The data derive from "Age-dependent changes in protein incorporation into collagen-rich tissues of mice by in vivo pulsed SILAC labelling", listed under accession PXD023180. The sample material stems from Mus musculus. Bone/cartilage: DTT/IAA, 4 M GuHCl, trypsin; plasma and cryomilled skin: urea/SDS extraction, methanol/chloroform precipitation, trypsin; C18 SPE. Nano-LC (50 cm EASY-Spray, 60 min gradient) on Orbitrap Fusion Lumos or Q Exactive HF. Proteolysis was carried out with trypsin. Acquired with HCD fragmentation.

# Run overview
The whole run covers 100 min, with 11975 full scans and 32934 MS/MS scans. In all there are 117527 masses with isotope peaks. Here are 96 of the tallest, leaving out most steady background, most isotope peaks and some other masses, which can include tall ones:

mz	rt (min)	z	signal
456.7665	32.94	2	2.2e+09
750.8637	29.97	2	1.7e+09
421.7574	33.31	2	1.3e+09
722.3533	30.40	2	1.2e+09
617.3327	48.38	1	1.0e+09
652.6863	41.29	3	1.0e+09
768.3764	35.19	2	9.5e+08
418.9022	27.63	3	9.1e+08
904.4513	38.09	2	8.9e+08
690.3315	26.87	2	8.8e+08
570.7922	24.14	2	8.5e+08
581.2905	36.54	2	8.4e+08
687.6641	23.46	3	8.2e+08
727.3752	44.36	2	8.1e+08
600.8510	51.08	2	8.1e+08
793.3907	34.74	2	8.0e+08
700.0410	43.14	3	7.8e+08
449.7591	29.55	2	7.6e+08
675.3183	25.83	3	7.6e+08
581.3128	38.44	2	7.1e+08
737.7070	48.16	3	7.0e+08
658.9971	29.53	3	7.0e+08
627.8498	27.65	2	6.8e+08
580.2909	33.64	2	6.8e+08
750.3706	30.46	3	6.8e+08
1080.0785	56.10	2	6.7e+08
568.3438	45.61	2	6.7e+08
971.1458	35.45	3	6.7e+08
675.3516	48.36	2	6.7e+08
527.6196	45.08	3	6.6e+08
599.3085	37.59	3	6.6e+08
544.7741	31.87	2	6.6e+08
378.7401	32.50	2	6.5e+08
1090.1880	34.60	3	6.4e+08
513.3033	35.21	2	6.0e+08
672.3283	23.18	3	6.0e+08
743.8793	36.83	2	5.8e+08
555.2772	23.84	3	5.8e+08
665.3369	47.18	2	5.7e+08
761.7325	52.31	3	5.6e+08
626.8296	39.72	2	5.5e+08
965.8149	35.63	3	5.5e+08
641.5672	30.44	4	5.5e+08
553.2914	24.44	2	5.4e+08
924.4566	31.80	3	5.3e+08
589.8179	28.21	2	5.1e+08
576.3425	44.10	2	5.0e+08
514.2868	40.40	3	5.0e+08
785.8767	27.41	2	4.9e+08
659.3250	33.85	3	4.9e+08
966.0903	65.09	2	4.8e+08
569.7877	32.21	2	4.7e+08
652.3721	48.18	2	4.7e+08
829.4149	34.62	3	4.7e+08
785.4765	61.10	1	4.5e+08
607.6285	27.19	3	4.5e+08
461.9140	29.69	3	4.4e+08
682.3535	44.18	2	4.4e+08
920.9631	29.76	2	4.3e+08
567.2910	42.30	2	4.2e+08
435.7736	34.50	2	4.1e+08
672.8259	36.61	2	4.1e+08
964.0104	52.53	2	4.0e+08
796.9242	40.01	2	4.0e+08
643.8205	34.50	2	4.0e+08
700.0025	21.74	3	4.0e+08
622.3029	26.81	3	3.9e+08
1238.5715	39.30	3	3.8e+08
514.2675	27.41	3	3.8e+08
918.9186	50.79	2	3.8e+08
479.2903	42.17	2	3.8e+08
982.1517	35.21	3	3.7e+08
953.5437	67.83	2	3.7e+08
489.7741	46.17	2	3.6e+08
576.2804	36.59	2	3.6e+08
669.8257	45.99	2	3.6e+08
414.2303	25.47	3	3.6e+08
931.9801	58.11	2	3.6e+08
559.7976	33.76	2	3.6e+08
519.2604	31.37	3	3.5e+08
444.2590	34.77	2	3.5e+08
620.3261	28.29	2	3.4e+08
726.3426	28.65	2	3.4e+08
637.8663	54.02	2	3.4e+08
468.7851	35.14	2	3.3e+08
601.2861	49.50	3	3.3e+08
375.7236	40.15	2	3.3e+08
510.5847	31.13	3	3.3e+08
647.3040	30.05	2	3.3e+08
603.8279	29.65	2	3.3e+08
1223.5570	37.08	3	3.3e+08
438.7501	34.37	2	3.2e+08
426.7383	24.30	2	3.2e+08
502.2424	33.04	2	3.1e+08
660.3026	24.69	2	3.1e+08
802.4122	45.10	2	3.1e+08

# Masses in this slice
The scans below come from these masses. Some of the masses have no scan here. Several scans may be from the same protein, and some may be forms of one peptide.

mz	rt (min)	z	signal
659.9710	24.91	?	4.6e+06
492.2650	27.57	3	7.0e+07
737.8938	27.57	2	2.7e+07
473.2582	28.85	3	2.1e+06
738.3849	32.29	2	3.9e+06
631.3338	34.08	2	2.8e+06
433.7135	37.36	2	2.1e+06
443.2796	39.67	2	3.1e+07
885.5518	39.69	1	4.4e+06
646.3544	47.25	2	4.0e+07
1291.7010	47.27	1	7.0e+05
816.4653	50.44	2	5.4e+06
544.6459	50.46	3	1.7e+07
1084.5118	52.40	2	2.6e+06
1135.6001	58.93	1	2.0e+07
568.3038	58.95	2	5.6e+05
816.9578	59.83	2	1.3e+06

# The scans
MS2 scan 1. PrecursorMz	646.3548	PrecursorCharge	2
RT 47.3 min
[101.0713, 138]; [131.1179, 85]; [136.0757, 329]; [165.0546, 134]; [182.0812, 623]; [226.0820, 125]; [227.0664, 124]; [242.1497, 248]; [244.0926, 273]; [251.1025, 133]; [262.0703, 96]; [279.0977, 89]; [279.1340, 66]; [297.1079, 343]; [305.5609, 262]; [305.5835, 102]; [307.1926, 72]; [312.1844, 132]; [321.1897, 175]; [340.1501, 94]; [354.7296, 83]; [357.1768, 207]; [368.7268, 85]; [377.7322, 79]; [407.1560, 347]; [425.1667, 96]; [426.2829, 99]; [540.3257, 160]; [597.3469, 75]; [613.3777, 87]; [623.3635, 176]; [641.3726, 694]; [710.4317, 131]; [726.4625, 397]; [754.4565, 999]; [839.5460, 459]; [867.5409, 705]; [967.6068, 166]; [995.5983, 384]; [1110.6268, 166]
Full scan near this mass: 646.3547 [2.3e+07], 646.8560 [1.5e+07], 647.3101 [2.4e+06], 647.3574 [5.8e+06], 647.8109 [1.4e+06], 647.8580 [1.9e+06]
Identified fragments:
y1 +Y 182.0812
y2 +D 297.1079
y3 +Q 425.1667
b4 426.2829
b5 +N 540.3257
b6 +T 641.3726
b6++ 321.1897
b7 +L 754.4565
b7++ 377.7322
b8 +L 867.5409
b9 +Q 995.5983
b10 +D 1110.6268
y2-H2O 279.0977
y3-H2O 407.1560
b6-H2O 623.3635
b6-H2O++ 312.1844
b7-H2O++ 368.7268
a6 613.3777
a7 726.4625
a8 839.5460
a9 967.6068
int LQ 242.1497
int QD 244.0926
int LQD 357.1768
immonium Q 101.0713
immonium Y 136.0757
Top hit: RVAVNTLLQDY (confident, 99%)
Protein: Cartilage intermediate layer protein 2 (Cilp2, D3Z7H8)

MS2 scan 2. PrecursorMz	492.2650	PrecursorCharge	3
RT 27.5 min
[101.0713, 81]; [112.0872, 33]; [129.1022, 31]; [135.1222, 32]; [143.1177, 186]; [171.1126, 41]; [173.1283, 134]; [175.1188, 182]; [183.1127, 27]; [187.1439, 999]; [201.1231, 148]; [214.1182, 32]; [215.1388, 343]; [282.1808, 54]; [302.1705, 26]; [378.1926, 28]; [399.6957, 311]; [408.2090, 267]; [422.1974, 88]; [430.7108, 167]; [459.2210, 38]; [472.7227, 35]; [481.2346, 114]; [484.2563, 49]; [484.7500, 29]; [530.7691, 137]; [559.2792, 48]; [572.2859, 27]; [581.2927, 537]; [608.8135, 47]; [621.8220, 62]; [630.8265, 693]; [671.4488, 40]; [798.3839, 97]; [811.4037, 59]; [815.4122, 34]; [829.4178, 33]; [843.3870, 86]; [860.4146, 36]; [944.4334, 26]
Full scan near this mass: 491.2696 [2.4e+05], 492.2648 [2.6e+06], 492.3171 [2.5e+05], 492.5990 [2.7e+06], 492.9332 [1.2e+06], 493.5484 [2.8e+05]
Identified fragments:
y1 +R 175.1188
y7 860.4146
y7++ 430.7108
y8++ +T 481.2346
y9++ +V 530.7691
y10++ +T 581.2927
y11++ +V 630.8265
b2 +TL 215.1388
y7-NH3 843.3870
y7-NH3++ 422.1974
y8-NH3 944.4334
y8-NH3++ 472.7227
y10-H2O++ 572.2859
y11-H2O++ 621.8220
a2 187.1439
int VT-CO 173.1283
int VT-H2O 183.1127
int VT 201.1231
int TVT 302.1705
immonium Q 101.0713
immonium R-NH3 112.0872
Top hit: TLVTVTPQGSC(cam)RR (confident, 99%)
Protein: Cartilage intermediate layer protein 2 (Cilp2, D3Z7H8)

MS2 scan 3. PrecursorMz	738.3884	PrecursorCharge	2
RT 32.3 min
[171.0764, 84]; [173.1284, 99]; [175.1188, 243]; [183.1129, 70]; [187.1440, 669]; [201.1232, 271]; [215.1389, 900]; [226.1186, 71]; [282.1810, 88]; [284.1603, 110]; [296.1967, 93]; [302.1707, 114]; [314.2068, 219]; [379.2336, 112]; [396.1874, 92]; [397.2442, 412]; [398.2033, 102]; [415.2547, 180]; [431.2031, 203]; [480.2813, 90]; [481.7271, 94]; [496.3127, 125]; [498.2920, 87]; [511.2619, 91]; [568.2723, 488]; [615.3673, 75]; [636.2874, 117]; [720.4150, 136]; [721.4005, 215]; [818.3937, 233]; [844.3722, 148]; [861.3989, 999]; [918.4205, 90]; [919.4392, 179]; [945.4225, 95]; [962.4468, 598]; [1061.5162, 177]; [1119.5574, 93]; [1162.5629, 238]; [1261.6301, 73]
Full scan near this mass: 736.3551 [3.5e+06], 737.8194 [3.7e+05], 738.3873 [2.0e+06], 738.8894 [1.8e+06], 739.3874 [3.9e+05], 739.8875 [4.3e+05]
Against scan 2, this peptide measures about 0.99 Da heavier. Shared peaks include that scan's b2 and y1. Shifted by that mass, divided by the ion's charge: scan 2's y7 to 861.3989, y7++ to 431.2031, y8++ to 481.7271.
Identified fragments:
y1 +R 175.1188
y5 636.2874
y7 +PQ 861.3989
y7++ 431.2031
y8 +T 962.4468
y8++ 481.7271
y9 +V 1061.5162
y10 +T 1162.5629
y11 +V 1261.6301
b2 +TL 215.1389
b3 +V 314.2068
b4 +T 415.2547
b6 +VT 615.3673
y7-NH3 844.3722
y8-NH3 945.4225
b3-H2O 296.1967
b4-H2O 397.2442
b5-H2O 496.3127
a2 187.1440
int VT-CO 173.1284
int VT-H2O 183.1129
int VT 201.1232
int PQ 226.1186
int TVT-H2O 284.1603
int TVT 302.1707
Top hit: TLVTVTPQGSC(cam)R(cit)R (probable, 90%)
Protein: Cartilage intermediate layer protein 2 (Cilp2, D3Z7H8)

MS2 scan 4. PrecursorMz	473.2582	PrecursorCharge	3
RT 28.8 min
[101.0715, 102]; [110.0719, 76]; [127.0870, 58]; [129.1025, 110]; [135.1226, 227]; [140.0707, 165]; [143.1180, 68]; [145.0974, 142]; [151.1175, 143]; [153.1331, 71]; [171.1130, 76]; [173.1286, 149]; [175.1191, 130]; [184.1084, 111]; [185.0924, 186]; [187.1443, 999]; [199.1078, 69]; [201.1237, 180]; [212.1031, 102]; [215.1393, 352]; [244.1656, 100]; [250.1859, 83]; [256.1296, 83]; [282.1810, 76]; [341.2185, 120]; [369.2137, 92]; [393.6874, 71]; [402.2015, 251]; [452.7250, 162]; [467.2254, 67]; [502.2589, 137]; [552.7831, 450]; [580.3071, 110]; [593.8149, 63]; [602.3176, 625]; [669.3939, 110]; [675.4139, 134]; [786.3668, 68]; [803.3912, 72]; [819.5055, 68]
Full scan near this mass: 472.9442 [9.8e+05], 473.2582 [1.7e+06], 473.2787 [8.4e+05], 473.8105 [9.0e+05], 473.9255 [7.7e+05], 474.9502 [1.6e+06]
Relative to scan 2, the neutral mass is about 57.02 Da lighter. Shared peaks include that scan's b2 and y1. Shifted by that mass, divided by the ion's charge: that scan's y7 to 803.3912, y7++ to 402.2015, y8++ to 452.7250, y9++ to 502.2589, y10++ to 552.7831.
Identified fragments:
y1 +R 175.1191
y7 803.3912
y7++ 402.2015
y8++ +T 452.7250
y9++ +V 502.2589
y10++ +T 552.7831
y11++ +V 602.3176
b2 +TL 215.1393
y7-NH3 786.3668
y7-NH3++ 393.6874
a2 187.1443
int TP-CO 171.1130
int VT-CO 173.1286
int TP 199.1078
int VT 201.1237
immonium Q 101.0715
Top hit: TLVTVTPQGSCRR (confident, 99%)
Protein: Cartilage intermediate layer protein 2 (Cilp2, D3Z7H8)

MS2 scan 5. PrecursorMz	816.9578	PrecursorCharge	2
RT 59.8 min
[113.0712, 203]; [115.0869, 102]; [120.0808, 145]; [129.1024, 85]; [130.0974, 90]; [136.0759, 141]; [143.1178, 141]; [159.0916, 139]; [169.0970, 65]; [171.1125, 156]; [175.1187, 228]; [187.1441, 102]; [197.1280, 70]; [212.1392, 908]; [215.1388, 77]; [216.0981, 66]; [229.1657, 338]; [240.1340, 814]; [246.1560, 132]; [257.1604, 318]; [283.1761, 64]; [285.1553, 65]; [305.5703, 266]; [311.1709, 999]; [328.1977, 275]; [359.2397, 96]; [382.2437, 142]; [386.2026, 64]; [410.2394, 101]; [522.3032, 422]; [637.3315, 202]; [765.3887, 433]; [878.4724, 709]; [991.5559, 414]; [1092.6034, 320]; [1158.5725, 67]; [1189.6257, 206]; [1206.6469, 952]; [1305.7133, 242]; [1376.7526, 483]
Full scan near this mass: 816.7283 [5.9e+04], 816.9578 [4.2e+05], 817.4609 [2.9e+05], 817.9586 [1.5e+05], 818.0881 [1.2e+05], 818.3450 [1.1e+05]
Identified fragments:
y1 +R 175.1187
y2 +A 246.1560
y3 +L 359.2397
y4 +Y 522.3032
y5 +D 637.3315
y6 +Q 765.3887
y7 +L 878.4724
y8 +L 991.5559
y9 +T 1092.6034
y10 +N 1206.6469
y11 +V 1305.7133
y12 +A 1376.7526
b2 +R(cit)V 257.1604
b3 +A 328.1977
y10-NH3 1189.6257
b2-NH3 240.1340
b3-NH3 311.1709
b4-NH3 410.2394
a1 130.0974
a2 229.1657
int VA-CO 143.1178
int VA 171.1125
int TL-CO 187.1441
int TL-H2O 197.1280
int TL 215.1388
int NT 216.0981
int AVN 285.1553
int AVNT 386.2026
immonium Y 136.0759
Top hit: R(cit)VAVNTLLQDYLAR (probable, 90%)
Protein: Cartilage intermediate layer protein 2 (Cilp2, D3Z7H8)

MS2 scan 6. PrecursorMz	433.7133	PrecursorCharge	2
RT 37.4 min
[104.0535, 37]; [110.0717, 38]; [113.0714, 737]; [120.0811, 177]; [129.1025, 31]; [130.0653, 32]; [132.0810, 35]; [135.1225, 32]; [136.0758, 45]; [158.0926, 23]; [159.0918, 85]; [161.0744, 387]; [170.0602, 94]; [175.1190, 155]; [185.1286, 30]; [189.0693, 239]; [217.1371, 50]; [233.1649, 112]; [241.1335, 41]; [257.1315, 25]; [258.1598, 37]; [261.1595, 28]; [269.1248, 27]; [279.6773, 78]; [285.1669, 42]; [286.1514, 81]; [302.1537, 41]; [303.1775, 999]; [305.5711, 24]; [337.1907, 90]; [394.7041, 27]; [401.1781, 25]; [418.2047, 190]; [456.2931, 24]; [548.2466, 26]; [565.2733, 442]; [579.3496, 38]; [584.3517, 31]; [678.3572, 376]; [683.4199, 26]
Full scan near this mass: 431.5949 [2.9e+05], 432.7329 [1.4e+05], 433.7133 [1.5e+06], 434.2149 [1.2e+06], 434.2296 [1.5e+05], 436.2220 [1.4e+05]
Identified fragments:
y1 +R 175.1190
y2 +Q 303.1775
y3 +D 418.2047
y4 +F 565.2733
y5 +L 678.3572
b2 +GM 189.0693
b3 +L 302.1537
y1-NH3 158.0926
y2-H2O 285.1669
y2-NH3 286.1514
y3-NH3 401.1781
y4-NH3 548.2466
a2 161.0744
int LF-CO 233.1649
int LF 261.1595
immonium M 104.0535
immonium F 120.0811
Top hit: GMLFDQR (confident, 99%)
Protein: Cartilage intermediate layer protein 2 (Cilp2, D3Z7H8)

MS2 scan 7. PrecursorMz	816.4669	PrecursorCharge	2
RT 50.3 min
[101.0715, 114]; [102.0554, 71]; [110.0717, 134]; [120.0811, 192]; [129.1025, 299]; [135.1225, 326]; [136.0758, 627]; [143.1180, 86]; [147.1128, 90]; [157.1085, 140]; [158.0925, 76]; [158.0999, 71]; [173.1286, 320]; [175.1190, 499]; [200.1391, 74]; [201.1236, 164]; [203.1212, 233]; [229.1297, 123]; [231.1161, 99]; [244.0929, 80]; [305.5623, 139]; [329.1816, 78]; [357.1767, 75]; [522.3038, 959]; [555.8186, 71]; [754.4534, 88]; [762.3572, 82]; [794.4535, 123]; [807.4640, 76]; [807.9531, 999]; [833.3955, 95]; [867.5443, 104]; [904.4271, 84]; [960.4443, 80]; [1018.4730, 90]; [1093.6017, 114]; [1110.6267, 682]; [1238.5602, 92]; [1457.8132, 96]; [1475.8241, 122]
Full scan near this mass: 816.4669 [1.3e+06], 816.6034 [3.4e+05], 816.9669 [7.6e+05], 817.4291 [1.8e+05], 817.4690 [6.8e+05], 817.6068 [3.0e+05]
Compared with scan 1, the neutral mass is about 340.22 Da heavier. Recurring here: that scan's b7, b8 and b10. Moved by the same mass: scan 1's y1 to 522.3038 (y4 here).
Identified fragments:
y1 +R 175.1190
y4 +YLA 522.3038
y13 1475.8241
b7 754.4534
b8 +L 867.5443
b10 +QD 1110.6267
b10++ 555.8186
b13 +YLA 1457.8132
y1-H2O 157.1085
y1-NH3 158.0925
y2-NH3 229.1297
b10-NH3 1093.6017
prec-H2O++ 807.4640
prec-NH3++ 807.9531
int QD 244.0929
int NTL 329.1816
int LQD 357.1767
immonium Q 101.0715
immonium Y 136.0758
Top hit: RVAVNTLLQDYLAR (probable, 90%)
Protein: Cartilage intermediate layer protein 2 (Cilp2, D3Z7H8)

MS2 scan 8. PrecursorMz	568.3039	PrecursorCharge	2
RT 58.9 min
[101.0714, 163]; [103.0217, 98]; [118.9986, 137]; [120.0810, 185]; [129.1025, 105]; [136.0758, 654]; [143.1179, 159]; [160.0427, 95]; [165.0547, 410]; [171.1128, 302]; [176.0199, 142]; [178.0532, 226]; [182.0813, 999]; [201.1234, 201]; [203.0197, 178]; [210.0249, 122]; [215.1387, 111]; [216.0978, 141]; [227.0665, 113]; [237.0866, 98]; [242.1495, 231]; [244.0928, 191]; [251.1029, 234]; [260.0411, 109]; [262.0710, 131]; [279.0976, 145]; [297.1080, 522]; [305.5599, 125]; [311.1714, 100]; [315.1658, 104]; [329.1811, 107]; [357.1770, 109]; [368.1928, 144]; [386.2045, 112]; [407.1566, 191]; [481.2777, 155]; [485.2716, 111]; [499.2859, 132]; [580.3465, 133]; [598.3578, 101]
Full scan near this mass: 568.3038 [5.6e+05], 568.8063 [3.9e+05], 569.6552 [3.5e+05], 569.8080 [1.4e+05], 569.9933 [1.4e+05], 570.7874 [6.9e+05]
Against scan 1, the neutral mass is about 156.10 Da lighter. Recurring here: that scan's y1 and y2. Shifted by that mass: that scan's b6 to 485.2716 (b5 here), b7 to 598.3578 (b6 here).
Identified fragments:
y1 +Y 182.0813
y2 +D 297.1080
b2 +VA 171.1128
b5 +VNT 485.2716
b6 +L 598.3578
y2-H2O 279.0976
y3-H2O 407.1566
b6-H2O 580.3465
a2 143.1179
int TL 215.1387
int NT 216.0978
int LQ 242.1495
int QD 244.0928
int NTL-H2O 311.1714
int VNT 315.1658
int NTL 329.1811
int LQD 357.1770
int AVNT 386.2045
immonium Q 101.0714
immonium Y 136.0758
Top hit: VAVNTLLQDY (confident, 99%)
Protein: Cartilage intermediate layer protein 2 (Cilp2, D3Z7H8)

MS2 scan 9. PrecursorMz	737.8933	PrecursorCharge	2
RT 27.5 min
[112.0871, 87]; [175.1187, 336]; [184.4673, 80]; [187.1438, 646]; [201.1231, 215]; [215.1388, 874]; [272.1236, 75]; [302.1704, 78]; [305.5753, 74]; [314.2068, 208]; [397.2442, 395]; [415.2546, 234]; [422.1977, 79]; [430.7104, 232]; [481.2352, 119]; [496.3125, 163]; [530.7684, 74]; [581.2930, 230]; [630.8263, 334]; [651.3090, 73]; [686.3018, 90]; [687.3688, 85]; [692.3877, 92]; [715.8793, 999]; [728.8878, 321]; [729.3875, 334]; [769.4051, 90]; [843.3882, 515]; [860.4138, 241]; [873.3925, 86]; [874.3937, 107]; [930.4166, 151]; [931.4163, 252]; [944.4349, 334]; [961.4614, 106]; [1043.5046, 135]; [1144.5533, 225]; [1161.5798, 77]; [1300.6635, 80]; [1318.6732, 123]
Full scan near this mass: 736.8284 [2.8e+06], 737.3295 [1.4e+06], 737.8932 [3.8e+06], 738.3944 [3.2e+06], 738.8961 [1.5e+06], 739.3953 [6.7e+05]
The same neutral mass as scan 2, at another charge and at about the same time. Shared peaks include that scan's b2, y1, y7, y7++, y8++, y9++, y10++ and y11++.
Identified fragments:
y1 +R 175.1187
y7 860.4138
y7++ 430.7104
y8 +T 961.4614
y8++ 481.2352
y9++ +V 530.7684
y10 +T 1161.5798
y10++ 581.2930
y11++ +V 630.8263
y12++ +L 687.3688
b2 +TL 215.1388
b3 +V 314.2068
b4 +T 415.2546
b12 1300.6635
y7-NH3 843.3882
y7-NH3++ 422.1977
y8-NH3 944.4349
y9-NH3 1043.5046
b4-H2O 397.2442
b5-H2O 496.3125
a2 187.1438
prec-H2O++ 728.8878
int VT 201.1231
int TVT 302.1704
int PQGSC(cam)R 686.3018
immonium R-NH3 112.0871
prec-H2O++ 13C 729.3875
Top hit: TLVTVTPQGSC(cam)RR (confident, 98%)
Protein: Cartilage intermediate layer protein 2 (Cilp2, D3Z7H8)

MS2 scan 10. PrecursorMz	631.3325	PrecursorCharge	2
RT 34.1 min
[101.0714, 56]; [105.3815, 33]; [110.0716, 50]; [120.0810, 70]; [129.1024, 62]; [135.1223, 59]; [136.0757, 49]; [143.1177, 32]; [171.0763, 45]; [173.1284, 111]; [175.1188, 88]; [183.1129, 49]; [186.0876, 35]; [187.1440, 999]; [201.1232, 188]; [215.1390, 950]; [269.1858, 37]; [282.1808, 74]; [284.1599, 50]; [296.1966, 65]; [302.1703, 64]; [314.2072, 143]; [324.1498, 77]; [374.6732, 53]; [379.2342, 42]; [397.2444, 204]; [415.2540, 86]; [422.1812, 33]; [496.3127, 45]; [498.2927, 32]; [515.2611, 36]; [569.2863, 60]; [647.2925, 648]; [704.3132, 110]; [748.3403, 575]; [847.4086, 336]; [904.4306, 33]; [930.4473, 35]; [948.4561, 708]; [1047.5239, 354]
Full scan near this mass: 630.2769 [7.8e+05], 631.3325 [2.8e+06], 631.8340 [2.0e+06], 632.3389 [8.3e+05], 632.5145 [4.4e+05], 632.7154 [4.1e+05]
Against scan 4, this peptide measures about 156.10 Da lighter. Shared peaks include that scan's b2 and y1. Moved by the same mass, divided by the ion's charge: that scan's y7 to 647.2925 (y6 here), y7++ to 324.1498 (y6++ here), y8++ to 374.6732 (y7++ here).
Identified fragments:
y1 +R 175.1188
y4 +GSC 422.1812
y6 +PQ 647.2925
y6++ 324.1498
y7 +T 748.3403
y7++ 374.6732
y8 +V 847.4086
y9 +T 948.4561
y10 +V 1047.5239
b2 +TL 215.1390
b3 +V 314.2072
b4 +T 415.2540
y9-H2O 930.4473
y10-H2O++ 515.2611
b3-H2O 296.1966
b4-H2O 397.2444
b5-H2O 496.3127
a2 187.1440
int VT-CO 173.1284
int VT-H2O 183.1129
int QG 186.0876
int VT 201.1232
int TVT-H2O 284.1599
int TVT 302.1703
immonium Q 101.0714
Top hit: TLVTVTPQGSCR (confident, 99%)
Protein: Cartilage intermediate layer protein 2 (Cilp2, D3Z7H8)

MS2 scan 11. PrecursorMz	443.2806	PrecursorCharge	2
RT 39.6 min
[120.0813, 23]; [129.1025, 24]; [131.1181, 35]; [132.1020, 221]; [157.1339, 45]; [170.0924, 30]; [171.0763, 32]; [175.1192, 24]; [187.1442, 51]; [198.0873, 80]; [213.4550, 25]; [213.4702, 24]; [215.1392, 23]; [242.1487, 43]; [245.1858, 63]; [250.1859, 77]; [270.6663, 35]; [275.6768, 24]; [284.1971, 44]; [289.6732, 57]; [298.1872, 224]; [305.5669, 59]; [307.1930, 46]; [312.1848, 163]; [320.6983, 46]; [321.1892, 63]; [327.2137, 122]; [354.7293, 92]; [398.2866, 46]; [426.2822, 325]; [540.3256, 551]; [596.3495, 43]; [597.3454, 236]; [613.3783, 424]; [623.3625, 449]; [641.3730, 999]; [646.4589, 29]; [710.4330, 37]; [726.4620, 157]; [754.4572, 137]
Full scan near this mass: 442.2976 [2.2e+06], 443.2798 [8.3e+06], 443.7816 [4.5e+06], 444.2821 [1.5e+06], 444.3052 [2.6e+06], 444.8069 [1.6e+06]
Relative to scan 1, this peptide measures about 406.15 Da lighter. Recurring here: that scan's b4, b5, b6, b6++ and b7.
Identified fragments:
y1 +L 132.1020
y2 +L 245.1858
b3 +RVA 327.2137
b4 +V 426.2822
b5 +N 540.3256
b5++ 270.6663
b6 +T 641.3730
b6++ 321.1892
b7 +L 754.4572
b6-H2O 623.3625
b6-H2O++ 312.1848
a4 398.2866
a6 613.3783
a7 726.4620
int TL-CO 187.1442
int TL 215.1392
Top hit: RVAVNTLL (confident, 98%)
Protein: Cartilage intermediate layer protein 2 (Cilp2, D3Z7H8)

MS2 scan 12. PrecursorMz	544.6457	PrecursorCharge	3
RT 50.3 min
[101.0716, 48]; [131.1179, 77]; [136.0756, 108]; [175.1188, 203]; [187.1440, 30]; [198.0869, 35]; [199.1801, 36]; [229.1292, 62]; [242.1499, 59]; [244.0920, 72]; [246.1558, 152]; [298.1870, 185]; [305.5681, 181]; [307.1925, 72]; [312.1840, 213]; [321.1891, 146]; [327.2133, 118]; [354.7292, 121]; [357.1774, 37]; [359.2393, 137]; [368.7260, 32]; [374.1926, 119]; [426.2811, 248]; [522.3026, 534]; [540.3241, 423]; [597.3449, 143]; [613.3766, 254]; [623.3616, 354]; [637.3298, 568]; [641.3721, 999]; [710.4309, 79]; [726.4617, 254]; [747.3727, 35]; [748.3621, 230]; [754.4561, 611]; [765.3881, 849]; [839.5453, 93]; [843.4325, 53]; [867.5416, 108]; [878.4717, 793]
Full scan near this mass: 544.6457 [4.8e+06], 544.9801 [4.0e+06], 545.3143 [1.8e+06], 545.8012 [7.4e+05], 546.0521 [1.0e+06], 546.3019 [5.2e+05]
Same neutral mass as scan 7, at another charge and at about the same time. Shared peaks include scan 7's b7, b8, y1 and y4.
Identified fragments:
y1 +R 175.1188
y2 +A 246.1558
y3 +L 359.2393
y4 +Y 522.3026
y5 +D 637.3298
y6 +Q 765.3881
y7 +L 878.4717
b3 +RVA 327.2133
b4 +V 426.2811
b5 +N 540.3241
b6 +T 641.3721
b6++ 321.1891
b7 +L 754.4561
b8 +L 867.5416
y2-NH3 229.1292
y6-H2O 747.3727
y6-NH3 748.3621
y6-H2O++ 374.1926
b6-H2O 623.3616
b6-H2O++ 312.1840
b7-H2O++ 368.7260
a6 613.3766
a7 726.4617
a8 839.5453
int LQ 242.1499
int QD 244.0920
int LQD 357.1774
immonium Q 101.0716
immonium Y 136.0756
Top hit: RVAVNTLLQDYLAR (confident, 99%)
Protein: Cartilage intermediate layer protein 2 (Cilp2, D3Z7H8)

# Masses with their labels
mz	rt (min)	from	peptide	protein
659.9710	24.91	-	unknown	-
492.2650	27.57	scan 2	TLVTVTPQGSC(cam)RR	Cilp2
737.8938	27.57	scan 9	TLVTVTPQGSC(cam)RR	Cilp2
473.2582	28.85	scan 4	TLVTVTPQGSCRR	Cilp2
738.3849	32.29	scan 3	TLVTVTPQGSC(cam)R(cit)R	Cilp2
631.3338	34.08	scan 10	TLVTVTPQGSCR	Cilp2
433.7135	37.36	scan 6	GMLFDQR	Cilp2
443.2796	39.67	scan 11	RVAVNTLL	Cilp2
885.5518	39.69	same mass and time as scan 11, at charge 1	RVAVNTLL	Cilp2
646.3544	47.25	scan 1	RVAVNTLLQDY	Cilp2
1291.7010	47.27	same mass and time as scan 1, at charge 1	RVAVNTLLQDY	Cilp2
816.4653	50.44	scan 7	RVAVNTLLQDYLAR	Cilp2
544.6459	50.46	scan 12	RVAVNTLLQDYLAR	Cilp2
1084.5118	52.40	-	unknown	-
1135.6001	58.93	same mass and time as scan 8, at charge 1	VAVNTLLQDY	Cilp2
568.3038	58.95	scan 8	VAVNTLLQDY	Cilp2
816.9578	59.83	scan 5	R(cit)VAVNTLLQDYLAR	Cilp2

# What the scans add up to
- Scans 1, 2, 3, 4, 5, 6, 7, 8, 9, 10, 11 and 12: 7 peptides of Cartilage intermediate layer protein 2 (Cilp2, D3Z7H8). These scans cover residues 1003-1009 and 1014-1039 of its 1162 residues.